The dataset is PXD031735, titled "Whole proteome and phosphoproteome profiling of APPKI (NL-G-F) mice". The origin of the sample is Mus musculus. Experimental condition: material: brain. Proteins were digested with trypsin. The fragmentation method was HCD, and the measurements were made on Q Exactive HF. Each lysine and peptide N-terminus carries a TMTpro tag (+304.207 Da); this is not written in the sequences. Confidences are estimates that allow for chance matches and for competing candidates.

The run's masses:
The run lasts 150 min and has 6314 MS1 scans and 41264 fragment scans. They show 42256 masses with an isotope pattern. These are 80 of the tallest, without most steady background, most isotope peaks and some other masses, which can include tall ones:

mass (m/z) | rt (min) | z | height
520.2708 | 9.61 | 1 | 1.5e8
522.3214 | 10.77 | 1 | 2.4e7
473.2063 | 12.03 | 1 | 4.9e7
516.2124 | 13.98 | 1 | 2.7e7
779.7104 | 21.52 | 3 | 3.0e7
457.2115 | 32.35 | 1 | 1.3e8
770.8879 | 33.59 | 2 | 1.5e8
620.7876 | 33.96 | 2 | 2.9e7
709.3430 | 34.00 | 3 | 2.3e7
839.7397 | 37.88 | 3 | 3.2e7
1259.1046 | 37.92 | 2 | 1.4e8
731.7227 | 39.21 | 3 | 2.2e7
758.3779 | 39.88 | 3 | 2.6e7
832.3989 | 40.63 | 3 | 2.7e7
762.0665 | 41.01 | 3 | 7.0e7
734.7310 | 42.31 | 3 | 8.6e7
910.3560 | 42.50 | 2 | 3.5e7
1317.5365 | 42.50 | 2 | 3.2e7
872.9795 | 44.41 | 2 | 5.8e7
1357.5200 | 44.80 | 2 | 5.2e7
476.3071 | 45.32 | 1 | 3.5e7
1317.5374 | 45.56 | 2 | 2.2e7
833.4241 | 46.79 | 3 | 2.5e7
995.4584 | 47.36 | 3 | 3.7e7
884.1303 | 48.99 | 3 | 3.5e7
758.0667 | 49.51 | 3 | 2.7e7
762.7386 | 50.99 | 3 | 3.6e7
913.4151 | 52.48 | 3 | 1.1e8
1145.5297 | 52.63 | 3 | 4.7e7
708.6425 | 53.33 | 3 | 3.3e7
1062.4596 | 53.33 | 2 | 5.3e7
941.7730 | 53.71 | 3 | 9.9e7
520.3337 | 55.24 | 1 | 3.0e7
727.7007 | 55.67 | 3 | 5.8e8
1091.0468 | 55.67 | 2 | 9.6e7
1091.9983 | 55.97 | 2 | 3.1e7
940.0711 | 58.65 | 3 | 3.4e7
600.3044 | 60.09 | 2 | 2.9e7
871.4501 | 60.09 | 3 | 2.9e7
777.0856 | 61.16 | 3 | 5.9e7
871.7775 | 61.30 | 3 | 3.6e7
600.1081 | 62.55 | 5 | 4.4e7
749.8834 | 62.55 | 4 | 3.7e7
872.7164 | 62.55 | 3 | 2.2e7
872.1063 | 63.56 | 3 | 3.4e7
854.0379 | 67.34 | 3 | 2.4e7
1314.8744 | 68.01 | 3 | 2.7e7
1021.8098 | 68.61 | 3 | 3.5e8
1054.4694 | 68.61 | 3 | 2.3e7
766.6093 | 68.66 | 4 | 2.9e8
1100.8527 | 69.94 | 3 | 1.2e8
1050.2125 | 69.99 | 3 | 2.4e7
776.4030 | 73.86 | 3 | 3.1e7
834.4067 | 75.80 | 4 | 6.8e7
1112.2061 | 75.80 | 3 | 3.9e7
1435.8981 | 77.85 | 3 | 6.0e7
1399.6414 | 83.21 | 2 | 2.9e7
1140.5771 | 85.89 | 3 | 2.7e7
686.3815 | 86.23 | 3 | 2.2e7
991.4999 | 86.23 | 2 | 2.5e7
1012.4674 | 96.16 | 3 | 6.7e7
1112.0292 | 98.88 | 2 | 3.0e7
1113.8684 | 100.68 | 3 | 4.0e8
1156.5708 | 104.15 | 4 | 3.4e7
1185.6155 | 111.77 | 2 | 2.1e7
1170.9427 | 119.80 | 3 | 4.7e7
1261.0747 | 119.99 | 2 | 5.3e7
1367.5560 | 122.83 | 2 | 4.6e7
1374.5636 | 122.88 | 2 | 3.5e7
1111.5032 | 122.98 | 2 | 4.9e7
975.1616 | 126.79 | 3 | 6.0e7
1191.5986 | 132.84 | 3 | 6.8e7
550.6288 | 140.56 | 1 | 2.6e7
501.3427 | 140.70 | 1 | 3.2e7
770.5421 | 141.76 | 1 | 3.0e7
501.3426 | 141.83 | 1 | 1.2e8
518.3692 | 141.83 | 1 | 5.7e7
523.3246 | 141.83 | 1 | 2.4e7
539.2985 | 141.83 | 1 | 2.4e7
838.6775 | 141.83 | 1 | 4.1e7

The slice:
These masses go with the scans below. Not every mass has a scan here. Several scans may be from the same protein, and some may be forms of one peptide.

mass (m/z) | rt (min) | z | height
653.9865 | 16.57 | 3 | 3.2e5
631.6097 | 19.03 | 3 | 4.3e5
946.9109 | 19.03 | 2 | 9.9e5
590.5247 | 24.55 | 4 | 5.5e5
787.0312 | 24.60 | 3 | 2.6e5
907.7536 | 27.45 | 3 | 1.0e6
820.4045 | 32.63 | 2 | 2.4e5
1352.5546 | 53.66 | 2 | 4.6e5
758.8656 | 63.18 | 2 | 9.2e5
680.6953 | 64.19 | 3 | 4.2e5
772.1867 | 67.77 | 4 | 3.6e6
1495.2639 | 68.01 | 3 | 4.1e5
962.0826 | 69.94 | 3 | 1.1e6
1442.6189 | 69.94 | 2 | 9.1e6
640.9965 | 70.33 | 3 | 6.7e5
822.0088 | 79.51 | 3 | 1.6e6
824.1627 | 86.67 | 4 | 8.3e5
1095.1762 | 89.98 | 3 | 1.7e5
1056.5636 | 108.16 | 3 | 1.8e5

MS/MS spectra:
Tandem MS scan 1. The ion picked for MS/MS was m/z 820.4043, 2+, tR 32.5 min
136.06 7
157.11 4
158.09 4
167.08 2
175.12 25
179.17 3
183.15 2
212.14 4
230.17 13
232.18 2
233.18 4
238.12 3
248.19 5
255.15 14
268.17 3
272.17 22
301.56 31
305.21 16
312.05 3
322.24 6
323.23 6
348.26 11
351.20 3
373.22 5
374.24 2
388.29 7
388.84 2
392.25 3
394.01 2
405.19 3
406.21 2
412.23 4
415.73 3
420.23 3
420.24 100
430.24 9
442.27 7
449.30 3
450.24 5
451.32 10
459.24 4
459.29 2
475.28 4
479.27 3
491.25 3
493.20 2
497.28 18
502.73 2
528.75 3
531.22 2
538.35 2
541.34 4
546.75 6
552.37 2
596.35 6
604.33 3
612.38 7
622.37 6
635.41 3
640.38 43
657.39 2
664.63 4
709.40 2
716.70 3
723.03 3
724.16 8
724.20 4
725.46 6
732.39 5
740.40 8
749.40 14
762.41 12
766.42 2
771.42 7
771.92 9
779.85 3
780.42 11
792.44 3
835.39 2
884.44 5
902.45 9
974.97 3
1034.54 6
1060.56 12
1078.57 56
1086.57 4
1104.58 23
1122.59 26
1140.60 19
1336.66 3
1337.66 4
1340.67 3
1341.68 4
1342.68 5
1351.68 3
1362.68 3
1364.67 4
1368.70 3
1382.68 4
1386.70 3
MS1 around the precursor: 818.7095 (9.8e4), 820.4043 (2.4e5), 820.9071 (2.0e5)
Fragment matches: 157.11 y1-H2O, 158.09 y1-NH3, 175.12 y1, 255.15 y2-NH3, 268.17 internal PLG, 272.17 y2, 305.21 whole tag, 373.22 y3, 392.25 a1, 412.23 y4-H2O, 420.24 b1, 430.24 y4, 604.33 b3, 622.37 y6-H2O, 640.38 y6, 709.40 y7-H3PO4, 732.39 b4, 771.42 prec-H3PO4^2, 771.92 prec-H3PO4^2+i, 902.45 b6-H3PO4, 1122.59 y11-H3PO4
Best candidate: DPSQTS[Phospho]PLGTPR - strong
Protein: Pleckstrin homology domain-containing family A member 6 (Plekha6, Q7TQG1)

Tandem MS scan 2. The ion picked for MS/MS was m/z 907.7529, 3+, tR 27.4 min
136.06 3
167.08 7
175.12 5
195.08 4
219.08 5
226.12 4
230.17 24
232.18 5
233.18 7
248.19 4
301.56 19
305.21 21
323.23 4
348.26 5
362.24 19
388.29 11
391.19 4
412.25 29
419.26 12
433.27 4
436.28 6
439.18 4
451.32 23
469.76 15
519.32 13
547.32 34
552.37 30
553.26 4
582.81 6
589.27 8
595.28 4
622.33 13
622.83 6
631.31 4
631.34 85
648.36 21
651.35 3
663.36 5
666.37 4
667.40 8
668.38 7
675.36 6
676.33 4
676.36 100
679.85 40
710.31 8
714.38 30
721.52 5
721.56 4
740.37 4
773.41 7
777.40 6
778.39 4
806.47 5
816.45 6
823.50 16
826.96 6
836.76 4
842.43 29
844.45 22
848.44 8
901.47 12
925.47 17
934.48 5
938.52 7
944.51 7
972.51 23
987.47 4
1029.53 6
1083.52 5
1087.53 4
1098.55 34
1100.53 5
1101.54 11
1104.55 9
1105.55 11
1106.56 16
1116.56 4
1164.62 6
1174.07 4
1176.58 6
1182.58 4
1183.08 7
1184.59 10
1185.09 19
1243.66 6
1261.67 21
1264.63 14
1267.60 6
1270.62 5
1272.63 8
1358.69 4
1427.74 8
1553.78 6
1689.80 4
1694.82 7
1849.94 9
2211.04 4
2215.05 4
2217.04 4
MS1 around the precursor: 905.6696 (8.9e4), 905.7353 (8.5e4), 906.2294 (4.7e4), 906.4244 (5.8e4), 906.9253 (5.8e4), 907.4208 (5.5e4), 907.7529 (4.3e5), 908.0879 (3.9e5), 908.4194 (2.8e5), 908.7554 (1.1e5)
Fragment matches: 226.12 internal PAG, 305.21 whole tag, 362.24 b1, 419.26 b2, 439.18 internal PPED, 451.32 y1, 519.32 a3, 547.32 b3, 595.28 internal PPEDR, 622.33 y8-H3PO4^2, 648.36 a4, 676.36 b4, 710.31 internal PPEDRN[Deamidated], 773.41 b5, 816.45 a6, 844.45 b6, 901.47 b7, 944.51 a8, 972.51 b8, 1029.53 b9, 1098.55 b10-H2O, 1116.56 b10, 1243.66 y8-H3PO4
Best candidate: GGQEPAGAGSPS[Phospho]PPEDRN[Deamidated]T[Phospho]K - strong
Protein: Protocadherin 1 (Pcdh1, F7BJK1)

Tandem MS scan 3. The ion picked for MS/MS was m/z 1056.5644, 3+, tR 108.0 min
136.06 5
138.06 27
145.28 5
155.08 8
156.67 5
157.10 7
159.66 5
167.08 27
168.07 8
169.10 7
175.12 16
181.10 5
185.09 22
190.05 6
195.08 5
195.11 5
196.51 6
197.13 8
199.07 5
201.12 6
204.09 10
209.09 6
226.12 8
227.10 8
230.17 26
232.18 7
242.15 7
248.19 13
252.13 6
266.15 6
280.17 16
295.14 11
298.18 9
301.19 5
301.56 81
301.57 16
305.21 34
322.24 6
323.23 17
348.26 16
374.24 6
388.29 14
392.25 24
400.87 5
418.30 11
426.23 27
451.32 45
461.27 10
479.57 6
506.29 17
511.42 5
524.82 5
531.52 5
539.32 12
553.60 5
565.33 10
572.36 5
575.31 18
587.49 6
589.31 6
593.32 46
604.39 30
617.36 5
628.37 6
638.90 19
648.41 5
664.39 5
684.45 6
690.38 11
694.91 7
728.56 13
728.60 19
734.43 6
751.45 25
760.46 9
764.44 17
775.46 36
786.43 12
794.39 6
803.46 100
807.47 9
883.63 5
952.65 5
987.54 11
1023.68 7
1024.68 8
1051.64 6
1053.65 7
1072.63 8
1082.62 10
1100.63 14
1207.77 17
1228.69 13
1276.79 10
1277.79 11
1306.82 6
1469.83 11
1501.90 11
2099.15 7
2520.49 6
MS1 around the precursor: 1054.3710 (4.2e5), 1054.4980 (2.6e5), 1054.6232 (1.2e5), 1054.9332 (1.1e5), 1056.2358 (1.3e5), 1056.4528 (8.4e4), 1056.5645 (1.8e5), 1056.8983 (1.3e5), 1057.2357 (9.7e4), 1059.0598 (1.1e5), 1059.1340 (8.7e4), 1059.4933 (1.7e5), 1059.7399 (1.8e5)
Fragment matches: 280.17 internal SPL-H2O, 298.18 internal SPL, 305.21 whole tag, 392.25 b1, 426.23 internal PSIQ, 451.32 y1, 506.29 b2, 539.32 internal PSIQL, 565.33 a3, 575.31 b3-H2O, 593.32 b3, 604.39 y6-H3PO4^2, 690.38 b4, 775.46 a5, 786.43 b5-NH3, 803.46 b5, 883.63 y2, 952.65 y3-H3PO4, 987.54 b7, 1023.68 y4-H3PO4, 1024.68 y4-H3PO4+i, 1072.63 a8, 1082.62 b8-H2O, 1100.63 b8, 1207.77 y6-H3PO4, 1228.69 b9, 1469.83 b11
Best candidate: SNSPLPSIQLQPQS[Phospho]PSAS[Phospho]KK as its M+1 isotope - strong
Protein: Protocadherin 1 (Pcdh1, F7BJK1)

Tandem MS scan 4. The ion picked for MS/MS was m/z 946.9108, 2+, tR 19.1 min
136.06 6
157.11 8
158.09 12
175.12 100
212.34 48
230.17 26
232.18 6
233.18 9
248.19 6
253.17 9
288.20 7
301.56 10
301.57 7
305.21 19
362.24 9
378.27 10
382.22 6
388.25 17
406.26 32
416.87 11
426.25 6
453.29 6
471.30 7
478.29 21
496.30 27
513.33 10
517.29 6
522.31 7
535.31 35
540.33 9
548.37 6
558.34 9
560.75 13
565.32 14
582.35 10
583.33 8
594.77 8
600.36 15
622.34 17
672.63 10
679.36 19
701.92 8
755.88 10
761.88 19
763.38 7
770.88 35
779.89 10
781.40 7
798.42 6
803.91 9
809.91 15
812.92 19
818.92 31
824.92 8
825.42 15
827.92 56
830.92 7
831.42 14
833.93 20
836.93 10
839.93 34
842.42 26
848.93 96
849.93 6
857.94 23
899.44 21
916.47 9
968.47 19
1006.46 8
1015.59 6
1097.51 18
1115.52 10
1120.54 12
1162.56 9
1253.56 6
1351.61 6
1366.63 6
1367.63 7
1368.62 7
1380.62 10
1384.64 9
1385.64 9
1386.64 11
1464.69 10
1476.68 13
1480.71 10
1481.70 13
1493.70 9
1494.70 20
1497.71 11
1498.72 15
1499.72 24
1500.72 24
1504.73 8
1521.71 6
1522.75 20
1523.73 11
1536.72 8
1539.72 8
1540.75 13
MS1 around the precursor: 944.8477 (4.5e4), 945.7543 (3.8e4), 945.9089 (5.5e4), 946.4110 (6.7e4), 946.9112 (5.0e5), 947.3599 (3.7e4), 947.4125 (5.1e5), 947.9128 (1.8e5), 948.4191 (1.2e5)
Fragment matches: 157.11 y1-H2O, 158.09 y1-NH3, 175.12 y1, 305.21 whole tag, 378.27 a1, 406.26 b1, 513.33 y4-H3PO4, 517.29 b2-H2O, 535.31 b2, 622.34 b3, 679.36 b4, 842.42 b5, 899.44 b6, 968.47 b7-H2O, 1097.51 b8-H2O, 1115.52 b8
Best candidate: TESGYGSES[Phospho]S[Phospho]LRR - weak; alternatively TESGYGS[Phospho]ESS[Phospho]LRR - very weak; alternatively TESGYGS[Phospho]ES[Phospho]SLRR - very weak
The site of the modification is ambiguous.
Protein: Ceramide transfer protein (Cert1, Q9EQG9)

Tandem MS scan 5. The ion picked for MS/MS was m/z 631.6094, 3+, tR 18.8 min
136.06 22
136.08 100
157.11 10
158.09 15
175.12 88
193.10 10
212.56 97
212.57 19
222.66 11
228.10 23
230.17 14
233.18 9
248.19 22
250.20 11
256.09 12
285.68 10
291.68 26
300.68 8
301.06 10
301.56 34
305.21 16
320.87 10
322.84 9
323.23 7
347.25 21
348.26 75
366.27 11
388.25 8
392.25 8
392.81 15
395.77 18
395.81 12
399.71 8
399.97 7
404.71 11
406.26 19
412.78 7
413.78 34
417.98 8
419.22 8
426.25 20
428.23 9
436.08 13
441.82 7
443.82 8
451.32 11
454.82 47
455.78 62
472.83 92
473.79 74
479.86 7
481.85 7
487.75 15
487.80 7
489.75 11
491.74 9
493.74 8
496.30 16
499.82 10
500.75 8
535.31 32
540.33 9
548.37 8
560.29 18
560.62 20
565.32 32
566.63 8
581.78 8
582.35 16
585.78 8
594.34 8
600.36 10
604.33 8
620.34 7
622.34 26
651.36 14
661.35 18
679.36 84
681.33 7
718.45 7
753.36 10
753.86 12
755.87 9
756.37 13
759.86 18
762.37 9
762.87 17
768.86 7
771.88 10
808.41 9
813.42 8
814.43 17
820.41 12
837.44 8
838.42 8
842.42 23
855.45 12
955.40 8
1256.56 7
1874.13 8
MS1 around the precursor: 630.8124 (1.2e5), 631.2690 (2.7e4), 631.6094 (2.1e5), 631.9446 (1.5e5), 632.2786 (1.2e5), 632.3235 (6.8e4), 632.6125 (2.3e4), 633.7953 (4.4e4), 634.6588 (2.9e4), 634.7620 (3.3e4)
Fragment matches: 136.08 Y immonium, 157.11 y1-H2O, 158.09 y1-NH3, 175.12 y1, 222.66 y3^2, 300.68 y5-H3PO4^2, 305.21 whole tag, 406.26 b1, 535.31 b2, 594.34 a3, 600.36 y5-H3PO4, 604.33 b3-H2O, 622.34 b3, 651.36 a4, 661.35 b4-H2O, 679.36 b4, 814.43 a5, 842.42 b5
Best candidate: TESGYGS[Phospho]ESS[Phospho]LRR - weak; alternatively TESGYGS[Phospho]ES[Phospho]SLRR - weak
The site of the modification is ambiguous.
Protein: Ceramide transfer protein (Cert1, Q9EQG9)

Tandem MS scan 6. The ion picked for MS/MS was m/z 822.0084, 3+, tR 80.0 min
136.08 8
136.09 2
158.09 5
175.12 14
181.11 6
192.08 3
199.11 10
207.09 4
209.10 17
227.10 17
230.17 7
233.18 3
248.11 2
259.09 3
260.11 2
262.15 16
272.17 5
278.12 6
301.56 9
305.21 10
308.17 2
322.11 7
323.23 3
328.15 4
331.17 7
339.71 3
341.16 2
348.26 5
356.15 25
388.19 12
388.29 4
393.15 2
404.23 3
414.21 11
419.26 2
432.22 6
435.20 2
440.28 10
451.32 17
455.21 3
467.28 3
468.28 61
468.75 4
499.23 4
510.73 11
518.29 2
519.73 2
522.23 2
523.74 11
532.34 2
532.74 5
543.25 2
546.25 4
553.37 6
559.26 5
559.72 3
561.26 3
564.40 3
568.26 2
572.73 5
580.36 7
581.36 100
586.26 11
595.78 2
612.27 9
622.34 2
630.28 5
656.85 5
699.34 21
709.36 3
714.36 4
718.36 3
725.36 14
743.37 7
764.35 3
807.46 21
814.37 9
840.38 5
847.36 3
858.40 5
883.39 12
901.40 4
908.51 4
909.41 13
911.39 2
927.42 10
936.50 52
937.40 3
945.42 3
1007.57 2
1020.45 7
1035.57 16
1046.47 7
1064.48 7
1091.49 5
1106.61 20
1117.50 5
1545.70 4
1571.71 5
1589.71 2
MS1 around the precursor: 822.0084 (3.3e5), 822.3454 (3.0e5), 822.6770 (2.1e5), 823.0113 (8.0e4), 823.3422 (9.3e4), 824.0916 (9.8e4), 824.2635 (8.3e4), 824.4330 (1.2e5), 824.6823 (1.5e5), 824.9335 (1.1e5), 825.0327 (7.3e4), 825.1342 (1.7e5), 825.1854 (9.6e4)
Fragment matches: 136.08 Y immonium, 158.09 y1-NH3, 175.12 y1, 181.11 internal AH-CO, 199.11 internal PE-CO, 209.10 internal AH, 227.10 internal PE, 259.09 internal EE, 262.15 y2, 305.21 whole tag, 308.17 internal VAH, 331.17 y3-H3PO4, 356.15 internal PEE, 432.22 y4-H3PO4, 440.28 a1, 455.21 internal PEEV, 468.28 b1, 553.37 a2, 561.26 y5-H3PO4, 581.36 b2, 622.34 b8^2, 656.85 b9-H3PO4^2, 714.36 b10-H3PO4^2, 807.46 b4, 908.51 a5, 936.50 b5, 1007.57 a6, 1035.57 b6, 1106.61 b7
Best candidate: YLPEEVAHS[Phospho]DIS[Phospho]ETS[Phospho]SR - strong; alternatively YLPEEVAHS[Phospho]DIS[Phospho]ETSS[Phospho]R - very weak
The site of the modification is ambiguous.
Protein: Glutamate receptor ionotropic, NMDA 2A (Grin2a, P35436)

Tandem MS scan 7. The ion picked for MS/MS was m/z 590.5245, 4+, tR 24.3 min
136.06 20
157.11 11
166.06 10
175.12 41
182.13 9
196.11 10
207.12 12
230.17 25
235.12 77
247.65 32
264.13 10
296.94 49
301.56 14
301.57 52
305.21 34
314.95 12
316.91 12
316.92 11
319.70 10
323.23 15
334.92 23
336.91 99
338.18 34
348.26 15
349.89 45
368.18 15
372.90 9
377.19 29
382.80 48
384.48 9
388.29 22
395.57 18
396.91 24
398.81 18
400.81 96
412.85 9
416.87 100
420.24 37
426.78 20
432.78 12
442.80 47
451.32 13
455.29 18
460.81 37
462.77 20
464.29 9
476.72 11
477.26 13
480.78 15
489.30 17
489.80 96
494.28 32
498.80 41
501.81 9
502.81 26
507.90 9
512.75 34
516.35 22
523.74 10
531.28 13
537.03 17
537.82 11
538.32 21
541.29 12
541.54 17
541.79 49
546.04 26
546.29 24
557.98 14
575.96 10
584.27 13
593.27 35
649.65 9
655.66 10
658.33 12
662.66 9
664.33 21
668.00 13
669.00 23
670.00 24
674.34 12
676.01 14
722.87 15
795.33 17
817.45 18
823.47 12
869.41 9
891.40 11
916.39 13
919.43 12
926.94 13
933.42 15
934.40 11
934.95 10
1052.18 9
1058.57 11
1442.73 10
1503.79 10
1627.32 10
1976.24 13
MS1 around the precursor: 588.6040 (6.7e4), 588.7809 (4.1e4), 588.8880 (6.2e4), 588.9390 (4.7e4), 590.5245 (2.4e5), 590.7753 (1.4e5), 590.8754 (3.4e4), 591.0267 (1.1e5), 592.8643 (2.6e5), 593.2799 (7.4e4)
Fragment matches: 157.11 y1-H2O, 175.12 y1, 247.65 y3^2, 305.21 whole tag, 338.18 y2, 368.18 y6-H2O^2, 377.19 y6^2, 420.24 b1, 426.78 b2^2, 455.29 b3^2, 477.26 y3-NH3, 489.80 b4-H3PO4^2, 494.28 y3, 538.32 b5-H3PO4^2, 584.27 b10^3, 593.27 y10-H3PO4^2
Best candidate: DKGS[Phospho]PHS[Phospho]EGSDRYR - moderate; alternatively DKGS[Phospho]PHSEGS[Phospho]DRYR - very weak
The site of the modification is ambiguous.
Protein: Glutamate receptor ionotropic, NMDA 2A (Grin2a, P35436)

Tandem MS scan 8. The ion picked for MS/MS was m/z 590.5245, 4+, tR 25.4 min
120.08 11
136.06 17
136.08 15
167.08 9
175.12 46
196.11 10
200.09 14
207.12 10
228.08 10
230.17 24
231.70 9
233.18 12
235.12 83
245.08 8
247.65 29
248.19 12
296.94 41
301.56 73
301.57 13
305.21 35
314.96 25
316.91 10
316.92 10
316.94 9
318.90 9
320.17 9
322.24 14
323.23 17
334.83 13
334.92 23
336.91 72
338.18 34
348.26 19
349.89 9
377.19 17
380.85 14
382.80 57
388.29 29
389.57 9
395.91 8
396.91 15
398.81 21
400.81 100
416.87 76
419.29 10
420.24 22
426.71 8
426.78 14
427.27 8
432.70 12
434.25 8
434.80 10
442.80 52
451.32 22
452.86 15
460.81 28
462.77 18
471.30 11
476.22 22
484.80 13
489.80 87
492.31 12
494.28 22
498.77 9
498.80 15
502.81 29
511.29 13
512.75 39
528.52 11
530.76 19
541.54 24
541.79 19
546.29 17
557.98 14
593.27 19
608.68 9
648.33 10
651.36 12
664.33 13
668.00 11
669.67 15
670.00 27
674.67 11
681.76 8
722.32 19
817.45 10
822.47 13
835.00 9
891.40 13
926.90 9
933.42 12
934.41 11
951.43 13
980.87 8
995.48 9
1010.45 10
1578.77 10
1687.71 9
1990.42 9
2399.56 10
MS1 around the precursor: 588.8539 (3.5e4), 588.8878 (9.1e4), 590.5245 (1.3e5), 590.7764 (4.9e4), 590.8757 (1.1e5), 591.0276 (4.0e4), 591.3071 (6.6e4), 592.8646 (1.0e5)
Fragment matches: 136.08 Y immonium, 175.12 y1, 247.65 y3^2, 305.21 whole tag, 320.17 y2-H2O, 338.18 y2, 377.19 y6^2, 420.24 b1, 426.78 b2^2, 432.70 y7-H2O^2, 476.22 y8-H3PO4^2, 489.80 b4-H3PO4^2, 494.28 y3, 593.27 y10-H3PO4^2, 951.43 y8-H3PO4
Best candidate: DKGS[Phospho]PHS[Phospho]EGSDRYR - moderate; alternatively DKGS[Phospho]PHSEGS[Phospho]DRYR - very weak
The site of the modification is ambiguous.
Protein: Glutamate receptor ionotropic, NMDA 2A (Grin2a, P35436)

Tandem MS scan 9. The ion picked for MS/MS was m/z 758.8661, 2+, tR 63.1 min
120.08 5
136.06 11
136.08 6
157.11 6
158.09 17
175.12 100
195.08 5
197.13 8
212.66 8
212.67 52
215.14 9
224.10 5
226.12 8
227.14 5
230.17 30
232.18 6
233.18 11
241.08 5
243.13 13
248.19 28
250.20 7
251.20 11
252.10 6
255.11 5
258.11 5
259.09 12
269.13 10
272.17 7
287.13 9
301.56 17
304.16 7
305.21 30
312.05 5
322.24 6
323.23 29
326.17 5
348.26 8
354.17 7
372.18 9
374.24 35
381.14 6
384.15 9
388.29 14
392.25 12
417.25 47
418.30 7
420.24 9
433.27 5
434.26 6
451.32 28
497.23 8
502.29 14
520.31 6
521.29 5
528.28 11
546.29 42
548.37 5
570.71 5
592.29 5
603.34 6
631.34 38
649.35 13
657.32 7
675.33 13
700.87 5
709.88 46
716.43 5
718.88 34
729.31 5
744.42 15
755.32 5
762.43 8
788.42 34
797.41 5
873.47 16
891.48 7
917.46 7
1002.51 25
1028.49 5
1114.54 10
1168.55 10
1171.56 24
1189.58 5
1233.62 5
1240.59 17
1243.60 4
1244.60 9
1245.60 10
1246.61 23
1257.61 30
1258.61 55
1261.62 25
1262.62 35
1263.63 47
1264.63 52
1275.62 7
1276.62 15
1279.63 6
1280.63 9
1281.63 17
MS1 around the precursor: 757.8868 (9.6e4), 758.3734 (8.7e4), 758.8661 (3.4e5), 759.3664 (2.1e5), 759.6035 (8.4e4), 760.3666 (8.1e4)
Fragment matches: 157.11 y1-H2O, 158.09 y1-NH3, 175.12 y1, 287.13 y2-NH3, 304.16 y2, 305.21 whole tag, 354.17 internal EIE-H2O, 372.18 internal EIE, 417.25 y3, 502.29 b2-H3PO4, 528.28 y4-H2O, 546.29 y4, 631.34 b3-H3PO4, 657.32 y5-H2O, 675.33 y5, 709.88 prec-H3PO4^2, 729.31 b3, 744.42 b4-H3PO4, 788.42 y6, 873.47 b5-H3PO4, 917.46 y7, 1002.51 b6-H3PO4, 1028.49 y8-NH3
Best candidate: S[Phospho]QEIEELER - very strong
Protein: CBP80/20-dependent translation initiation factor (Ctif, Q6PEE2)

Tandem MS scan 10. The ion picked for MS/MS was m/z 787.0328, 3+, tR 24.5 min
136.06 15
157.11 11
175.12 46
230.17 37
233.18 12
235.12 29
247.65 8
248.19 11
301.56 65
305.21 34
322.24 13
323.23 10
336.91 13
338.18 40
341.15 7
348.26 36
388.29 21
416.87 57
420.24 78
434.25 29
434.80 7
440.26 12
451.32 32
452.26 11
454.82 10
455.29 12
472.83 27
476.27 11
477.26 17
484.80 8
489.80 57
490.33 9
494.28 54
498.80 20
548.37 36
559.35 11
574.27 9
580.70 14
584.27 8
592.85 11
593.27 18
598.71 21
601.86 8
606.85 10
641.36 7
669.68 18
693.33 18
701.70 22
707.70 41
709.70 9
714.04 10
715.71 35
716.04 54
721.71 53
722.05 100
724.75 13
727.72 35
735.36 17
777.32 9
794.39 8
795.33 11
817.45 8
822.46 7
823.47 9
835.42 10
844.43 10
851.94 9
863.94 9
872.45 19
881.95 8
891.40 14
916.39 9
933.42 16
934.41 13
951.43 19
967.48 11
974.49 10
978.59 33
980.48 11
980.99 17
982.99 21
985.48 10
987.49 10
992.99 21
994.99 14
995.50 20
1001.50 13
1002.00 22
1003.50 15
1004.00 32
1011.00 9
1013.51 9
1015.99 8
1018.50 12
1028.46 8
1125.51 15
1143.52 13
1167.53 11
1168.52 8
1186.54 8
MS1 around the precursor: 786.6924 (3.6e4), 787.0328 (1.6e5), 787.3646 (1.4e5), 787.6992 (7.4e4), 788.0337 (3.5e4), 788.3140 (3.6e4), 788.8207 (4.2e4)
Fragment matches: 157.11 y1-H2O, 175.12 y1, 247.65 y3^2, 305.21 whole tag, 338.18 y2, 420.24 b1, 455.29 b3^2, 476.27 y3-H2O, 477.26 y3-NH3, 489.80 b4-H3PO4^2, 494.28 y3, 593.27 y10-H3PO4^2, 606.85 b6-H3PO4^2, 735.36 y6-H3PO4, 951.43 y8-H3PO4, 978.59 b4-H3PO4
Best candidate: DKGS[Phospho]PHSEGS[Phospho]DRYR - moderate; alternatively DKGS[Phospho]PHS[Phospho]EGSDRYR - very weak
The site of the modification is ambiguous.
Protein: Glutamate receptor ionotropic, NMDA 2A (Grin2a, P35436)

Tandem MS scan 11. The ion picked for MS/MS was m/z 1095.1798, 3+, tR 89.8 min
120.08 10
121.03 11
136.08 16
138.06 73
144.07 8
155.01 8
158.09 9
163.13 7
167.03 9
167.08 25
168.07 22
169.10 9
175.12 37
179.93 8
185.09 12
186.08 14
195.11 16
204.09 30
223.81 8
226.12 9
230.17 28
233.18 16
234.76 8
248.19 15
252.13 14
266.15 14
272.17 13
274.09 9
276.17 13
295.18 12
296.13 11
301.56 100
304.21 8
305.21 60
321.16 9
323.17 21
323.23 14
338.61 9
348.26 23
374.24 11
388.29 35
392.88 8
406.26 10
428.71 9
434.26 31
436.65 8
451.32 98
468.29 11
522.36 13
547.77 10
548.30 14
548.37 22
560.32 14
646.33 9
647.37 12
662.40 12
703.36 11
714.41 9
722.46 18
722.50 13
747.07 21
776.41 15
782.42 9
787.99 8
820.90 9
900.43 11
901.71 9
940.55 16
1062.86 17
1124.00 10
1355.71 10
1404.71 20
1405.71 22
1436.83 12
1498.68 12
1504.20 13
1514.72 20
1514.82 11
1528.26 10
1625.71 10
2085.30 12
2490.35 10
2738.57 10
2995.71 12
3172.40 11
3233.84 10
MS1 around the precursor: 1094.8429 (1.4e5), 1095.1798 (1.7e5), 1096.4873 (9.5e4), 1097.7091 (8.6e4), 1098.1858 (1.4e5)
Fragment matches: 120.08 F immonium, 136.08 Y immonium, 304.21 y2^2, 305.21 whole tag, 406.26 y4^2, 434.26 b1, 451.32 y1, 548.30 b2, 647.37 b3, 776.41 b4, 940.55 y5, 1404.71 y9, 1405.71 y9+i
Best candidate: ENVEY[Phospho]IEREESDGEYDEFGRK as its M+2 isotope - weak; alternatively ENVEYIEREES[Phospho]DGEYDEFGRK as its M+2 isotope - very weak
The site of the modification is ambiguous.
Protein: Zinc finger Ran-binding domain-containing protein 2 (Zranb2, D3Z4U0)

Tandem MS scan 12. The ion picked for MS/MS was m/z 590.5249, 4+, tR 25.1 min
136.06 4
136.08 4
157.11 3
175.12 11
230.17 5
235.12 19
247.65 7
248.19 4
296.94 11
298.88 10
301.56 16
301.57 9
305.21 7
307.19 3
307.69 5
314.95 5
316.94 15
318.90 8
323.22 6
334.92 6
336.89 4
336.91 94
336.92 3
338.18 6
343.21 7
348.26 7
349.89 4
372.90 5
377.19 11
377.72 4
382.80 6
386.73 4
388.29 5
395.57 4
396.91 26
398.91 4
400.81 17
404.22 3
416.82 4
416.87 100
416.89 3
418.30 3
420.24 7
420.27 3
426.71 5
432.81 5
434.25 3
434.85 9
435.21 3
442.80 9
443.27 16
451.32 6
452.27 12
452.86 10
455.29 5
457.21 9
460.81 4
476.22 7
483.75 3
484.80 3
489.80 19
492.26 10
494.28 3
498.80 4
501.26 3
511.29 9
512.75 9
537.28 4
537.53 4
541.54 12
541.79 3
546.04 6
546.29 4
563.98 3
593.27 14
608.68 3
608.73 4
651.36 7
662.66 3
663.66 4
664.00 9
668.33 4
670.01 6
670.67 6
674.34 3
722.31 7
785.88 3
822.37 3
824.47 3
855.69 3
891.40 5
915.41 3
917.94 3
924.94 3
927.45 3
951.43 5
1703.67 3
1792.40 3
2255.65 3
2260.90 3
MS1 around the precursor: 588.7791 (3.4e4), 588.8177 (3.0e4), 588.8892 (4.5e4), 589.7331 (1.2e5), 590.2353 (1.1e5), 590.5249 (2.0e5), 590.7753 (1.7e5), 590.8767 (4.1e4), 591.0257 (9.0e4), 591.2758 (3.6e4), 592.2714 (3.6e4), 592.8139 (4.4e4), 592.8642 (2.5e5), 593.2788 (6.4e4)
Fragment matches: 136.08 Y immonium, 157.11 y1-H2O, 175.12 y1, 247.65 y3^2, 305.21 whole tag, 338.18 y2, 377.19 y6^2, 420.24 b1, 455.29 b3^2, 476.22 y8-H3PO4^2, 489.80 b4-H3PO4^2, 494.28 y3, 593.27 y10-H3PO4^2, 951.43 y8-H3PO4
Best candidate: DKGS[Phospho]PHS[Phospho]EGSDRYR - moderate; alternatively DKGS[Phospho]PHSEGS[Phospho]DRYR - very weak
The site of the modification is ambiguous.
Protein: Glutamate receptor ionotropic, NMDA 2A (Grin2a, P35436)

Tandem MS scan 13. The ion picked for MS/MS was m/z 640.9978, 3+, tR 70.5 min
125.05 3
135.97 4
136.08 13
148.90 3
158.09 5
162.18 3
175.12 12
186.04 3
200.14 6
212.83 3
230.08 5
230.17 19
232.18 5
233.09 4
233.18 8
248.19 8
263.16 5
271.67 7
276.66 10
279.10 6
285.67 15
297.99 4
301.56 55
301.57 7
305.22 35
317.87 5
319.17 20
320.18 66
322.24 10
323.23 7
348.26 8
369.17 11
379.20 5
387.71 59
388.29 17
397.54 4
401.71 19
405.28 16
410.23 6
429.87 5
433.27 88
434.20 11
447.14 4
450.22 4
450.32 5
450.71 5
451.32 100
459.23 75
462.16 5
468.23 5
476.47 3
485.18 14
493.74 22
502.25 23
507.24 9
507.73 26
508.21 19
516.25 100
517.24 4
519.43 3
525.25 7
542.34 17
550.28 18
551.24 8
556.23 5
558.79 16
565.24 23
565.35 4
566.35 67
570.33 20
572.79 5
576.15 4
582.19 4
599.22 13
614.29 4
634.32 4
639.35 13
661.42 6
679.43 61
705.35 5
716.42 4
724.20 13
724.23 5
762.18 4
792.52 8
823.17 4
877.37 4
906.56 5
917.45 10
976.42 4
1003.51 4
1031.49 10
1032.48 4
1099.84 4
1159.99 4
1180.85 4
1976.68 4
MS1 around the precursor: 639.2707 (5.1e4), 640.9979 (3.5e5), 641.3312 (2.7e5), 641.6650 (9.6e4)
Fragment matches: 136.08 Y immonium, 230.08 internal DN, 276.66 b2-H2O^2, 279.10 internal YD, 285.67 b2^2, 305.22 whole tag, 320.18 b3-H3PO4^2, 369.17 b3^2, 401.71 b4-H3PO4^2, 405.28 a1, 433.27 b1, 451.32 y1, 459.23 b5-H3PO4^2, 508.21 b5^2, 516.25 b6-H3PO4^2, 542.34 a2, 556.23 b6-H2O^2, 565.24 b6^2, 566.35 y2, 570.33 b2, 572.79 b7-H3PO4^2, 639.35 b3-H3PO4, 661.42 y3-H2O, 679.43 y3, 792.52 y4, 906.56 y5, 917.45 b5-H3PO4, 1031.49 b6-H3PO4
Best candidate: QHS[Phospho]YDNILDK - very strong
Protein: Glutamate receptor ionotropic, NMDA 2A (Grin2a, P35436)

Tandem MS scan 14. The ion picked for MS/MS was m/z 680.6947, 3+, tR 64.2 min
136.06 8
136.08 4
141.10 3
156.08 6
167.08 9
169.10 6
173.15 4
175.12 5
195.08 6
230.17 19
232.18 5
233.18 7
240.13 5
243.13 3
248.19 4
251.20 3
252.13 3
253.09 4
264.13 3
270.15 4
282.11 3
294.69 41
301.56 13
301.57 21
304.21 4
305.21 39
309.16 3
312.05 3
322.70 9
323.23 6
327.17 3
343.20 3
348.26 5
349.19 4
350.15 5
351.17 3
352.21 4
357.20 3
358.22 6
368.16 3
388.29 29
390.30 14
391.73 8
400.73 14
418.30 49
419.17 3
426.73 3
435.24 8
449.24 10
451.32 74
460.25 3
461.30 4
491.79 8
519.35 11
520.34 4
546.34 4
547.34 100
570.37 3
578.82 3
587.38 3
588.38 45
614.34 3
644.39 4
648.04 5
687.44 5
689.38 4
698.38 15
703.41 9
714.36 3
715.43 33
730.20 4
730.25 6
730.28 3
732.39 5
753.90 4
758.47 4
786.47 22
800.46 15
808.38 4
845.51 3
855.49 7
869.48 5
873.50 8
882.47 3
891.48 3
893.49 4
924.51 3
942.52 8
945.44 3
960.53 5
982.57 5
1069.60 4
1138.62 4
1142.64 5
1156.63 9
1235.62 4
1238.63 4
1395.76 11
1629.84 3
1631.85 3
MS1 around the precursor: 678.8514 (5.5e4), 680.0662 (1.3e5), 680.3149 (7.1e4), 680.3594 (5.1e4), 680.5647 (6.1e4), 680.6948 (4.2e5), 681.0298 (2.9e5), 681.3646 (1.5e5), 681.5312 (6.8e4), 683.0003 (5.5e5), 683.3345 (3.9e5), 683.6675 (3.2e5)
Fragment matches: 141.10 internal PA-CO, 169.10 internal PA, 240.13 internal PAA, 253.09 internal DH, 294.69 y2^2, 305.21 whole tag, 327.17 internal PAAS, 343.20 y3-H2O^2, 350.15 internal PDH, 352.21 y3^2, 390.30 a1, 391.73 y4-H2O^2, 400.73 y4^2, 418.30 b1, 435.24 y5-H3PO4^2, 451.32 y1, 491.79 y6-H3PO4^2, 519.35 a2, 547.34 b2, 570.37 y2-H2O, 578.82 y8-H3PO4^2, 588.38 y2, 614.34 y9-H3PO4^2, 644.39 b3, 648.04 prec-H3PO4^3, 687.44 a4, 698.38 y11-H3PO4^2, 703.41 y3, 715.43 b4, 758.47 a5, 786.47 b5, 800.46 y4, 845.51 a6, 855.49 b6-H2O, 869.48 y5-H3PO4, 873.50 b6, 942.52 b7-H2O, 960.53 b7, 982.57 y6-H3PO4, 1069.60 y7-H3PO4, 1142.64 b9-H3PO4, 1156.63 y8-H3PO4, 1395.76 y11-H3PO4
Best candidate: LEPAASSLS[Phospho]PDHK - very strong
Protein: PALM2-AKAP2 fusion protein (Pakap, O54931)

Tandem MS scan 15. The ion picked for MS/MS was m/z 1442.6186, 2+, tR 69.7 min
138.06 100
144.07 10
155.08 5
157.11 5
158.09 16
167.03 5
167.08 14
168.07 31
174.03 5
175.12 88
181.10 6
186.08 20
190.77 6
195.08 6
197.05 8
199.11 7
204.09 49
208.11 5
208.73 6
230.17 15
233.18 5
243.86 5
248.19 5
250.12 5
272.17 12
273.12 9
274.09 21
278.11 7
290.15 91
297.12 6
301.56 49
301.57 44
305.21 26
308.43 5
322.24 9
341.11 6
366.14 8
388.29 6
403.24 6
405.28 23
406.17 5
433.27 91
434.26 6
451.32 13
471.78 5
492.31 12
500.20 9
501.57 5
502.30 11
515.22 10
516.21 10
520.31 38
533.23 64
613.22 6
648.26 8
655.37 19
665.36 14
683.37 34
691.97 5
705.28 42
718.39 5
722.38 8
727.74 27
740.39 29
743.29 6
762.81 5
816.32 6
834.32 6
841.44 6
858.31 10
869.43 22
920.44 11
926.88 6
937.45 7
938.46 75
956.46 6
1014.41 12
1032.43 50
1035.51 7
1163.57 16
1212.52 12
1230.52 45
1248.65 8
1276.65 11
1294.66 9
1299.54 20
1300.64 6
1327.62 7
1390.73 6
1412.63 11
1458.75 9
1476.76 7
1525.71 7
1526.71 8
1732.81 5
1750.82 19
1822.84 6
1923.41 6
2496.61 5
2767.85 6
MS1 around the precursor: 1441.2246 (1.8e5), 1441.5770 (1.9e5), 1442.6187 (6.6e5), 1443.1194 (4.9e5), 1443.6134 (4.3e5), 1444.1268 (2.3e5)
Fragment matches: 157.11 y1-H2O, 158.09 y1-NH3, 175.12 y1, 181.10 internal PT-H2O, 199.11 internal PT, 273.12 y2-NH3, 290.15 y2, 305.21 whole tag, 405.28 a1, 433.27 b1, 492.31 a2, 500.20 internal PTEGD, 502.30 b2-H2O, 515.22 y4-H2O, 516.21 y4-NH3, 520.31 b2, 533.23 y4, 648.26 y5, 655.37 a3, 665.36 b3-H2O, 683.37 b3, 705.28 y6, 722.38 b4-H2O, 740.39 b4, 816.32 y7-H2O, 834.32 y7, 841.44 a5, 869.43 b5, 938.46 b6-H3PO4, 1014.41 y9-H2O, 1032.43 y9, 1035.51 b7-H3PO4, 1163.57 b8-H3PO4, 1212.52 y11-H2O, 1230.52 y11, 1276.65 b9-H3PO4, 1299.54 y12-H3PO4, 1412.63 y13-H3PO4, 1525.71 y14-H3PO4, 1526.71 y14-H3PO4+i, 1750.82 y16-H3PO4
Best candidate: QSYGES[Phospho]PQLLS[Phospho]PTPTEGDQDDR - strong; alternatively QSYGES[Phospho]PQLLSPT[Phospho]PTEGDQDDR - very weak
The site of the modification is ambiguous.
Protein: Isoform 4 of Actin-binding LIM protein 2 (Ablim2, Q8BL65-4) (or a close relative)

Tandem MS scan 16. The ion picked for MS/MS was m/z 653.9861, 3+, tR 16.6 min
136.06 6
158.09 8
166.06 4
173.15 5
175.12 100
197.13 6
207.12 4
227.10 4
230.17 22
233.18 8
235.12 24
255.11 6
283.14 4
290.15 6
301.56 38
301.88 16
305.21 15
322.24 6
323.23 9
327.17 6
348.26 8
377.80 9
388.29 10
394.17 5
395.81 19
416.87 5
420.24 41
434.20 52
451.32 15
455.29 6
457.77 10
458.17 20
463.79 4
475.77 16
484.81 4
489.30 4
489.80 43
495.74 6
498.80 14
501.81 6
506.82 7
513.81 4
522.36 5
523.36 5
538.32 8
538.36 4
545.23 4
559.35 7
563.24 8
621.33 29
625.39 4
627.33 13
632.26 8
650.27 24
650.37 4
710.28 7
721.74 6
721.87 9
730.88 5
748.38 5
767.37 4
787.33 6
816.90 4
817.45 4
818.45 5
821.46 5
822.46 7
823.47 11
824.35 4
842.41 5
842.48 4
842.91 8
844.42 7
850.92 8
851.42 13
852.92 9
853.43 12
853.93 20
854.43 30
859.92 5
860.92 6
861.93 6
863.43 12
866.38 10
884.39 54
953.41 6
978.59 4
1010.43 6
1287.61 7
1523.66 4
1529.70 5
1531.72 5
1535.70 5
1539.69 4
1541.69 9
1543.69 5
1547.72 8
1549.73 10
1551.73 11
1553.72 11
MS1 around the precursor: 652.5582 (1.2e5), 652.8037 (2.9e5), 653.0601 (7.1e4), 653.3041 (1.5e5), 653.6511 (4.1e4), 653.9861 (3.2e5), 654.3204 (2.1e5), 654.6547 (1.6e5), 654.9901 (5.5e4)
Fragment matches: 158.09 y1-NH3, 175.12 y1, 207.12 internal PH-CO, 235.12 internal PH, 290.15 y2, 305.21 whole tag, 394.17 y7^2, 420.24 b1, 434.20 y4, 455.29 b3^2, 489.80 b4-H3PO4^2, 538.32 b5-H3PO4^2, 545.23 y5-H2O, 563.24 y5, 621.33 prec-H3PO4^3, 632.26 y6-H2O, 650.27 y6, 650.37 b7-H3PO4^2, 721.87 y11-H3PO4^2, 787.33 y7, 866.38 y8-H2O, 884.39 y8, 953.41 y9-H3PO4, 978.59 b4-H3PO4, 1010.43 y10-H3PO4
Best candidate: DKGS[Phospho]PHSEGSDR - very strong
Protein: Glutamate receptor ionotropic, NMDA 2A (Grin2a, P35436)

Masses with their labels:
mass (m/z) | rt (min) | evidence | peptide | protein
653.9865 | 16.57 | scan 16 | DKGS[Phospho]PHSEGSDR | Grin2a
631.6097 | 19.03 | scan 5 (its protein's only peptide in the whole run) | TESGYGS[Phospho]ESS[Phospho]LRR (site uncertain) | Cert1 (rests on one peptide)
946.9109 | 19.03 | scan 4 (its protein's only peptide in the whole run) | TESGYGSES[Phospho]S[Phospho]LRR (site uncertain) | Cert1 (rests on one peptide)
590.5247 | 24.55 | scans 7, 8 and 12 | DKGS[Phospho]PHS[Phospho]EGSDRYR (site uncertain) | Grin2a
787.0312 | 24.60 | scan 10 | DKGS[Phospho]PHSEGS[Phospho]DRYR (site uncertain) | Grin2a
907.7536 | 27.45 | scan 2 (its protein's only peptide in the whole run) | GGQEPAGAGSPS[Phospho]PPEDRN[Deamidated]T[Phospho]K | Pcdh1 (rests on one peptide)
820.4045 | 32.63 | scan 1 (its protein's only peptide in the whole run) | DPSQTS[Phospho]PLGTPR | Plekha6 (rests on one peptide)
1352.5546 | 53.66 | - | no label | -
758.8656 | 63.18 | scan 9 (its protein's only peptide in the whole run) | S[Phospho]QEIEELER | Ctif (rests on one peptide)
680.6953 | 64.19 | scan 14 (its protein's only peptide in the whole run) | LEPAASSLS[Phospho]PDHK | Pakap (rests on one peptide)
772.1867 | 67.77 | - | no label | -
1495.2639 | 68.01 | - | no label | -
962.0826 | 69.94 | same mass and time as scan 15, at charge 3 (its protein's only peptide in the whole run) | QSYGES[Phospho]PQLLS[Phospho]PTPTEGDQDDR (site uncertain) | Ablim2 (or a close relative) (rests on one peptide)
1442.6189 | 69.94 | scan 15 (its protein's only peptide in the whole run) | QSYGES[Phospho]PQLLS[Phospho]PTPTEGDQDDR (site uncertain) | Ablim2 (or a close relative) (rests on one peptide)
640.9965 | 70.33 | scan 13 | QHS[Phospho]YDNILDK | Grin2a
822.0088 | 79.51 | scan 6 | YLPEEVAHS[Phospho]DIS[Phospho]ETS[Phospho]SR (site uncertain) | Grin2a
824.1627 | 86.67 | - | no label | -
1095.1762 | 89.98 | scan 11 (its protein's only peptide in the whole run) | ENVEY[Phospho]IEREESDGEYDEFGRK as its M+2 isotope (site uncertain) | Zranb2 (rests on one peptide)
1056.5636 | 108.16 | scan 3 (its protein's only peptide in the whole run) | SNSPLPSIQLQPQS[Phospho]PSAS[Phospho]KK as its M+1 isotope | Pcdh1 (rests on one peptide)

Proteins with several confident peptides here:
- Scans 2 and 3: 2 peptides of Protocadherin 1 (Pcdh1, F7BJK1). These scans cover residues 810-829 and 1001-1020 of its 1077 residues.
- Scans 6, 7, 8, 10, 12, 13 and 16: 4 peptides of Glutamate receptor ionotropic, NMDA 2A (Grin2a, P35436). These scans cover residues 1051-1067, 1195-1208 and 1289-1298 of its 1464 residues.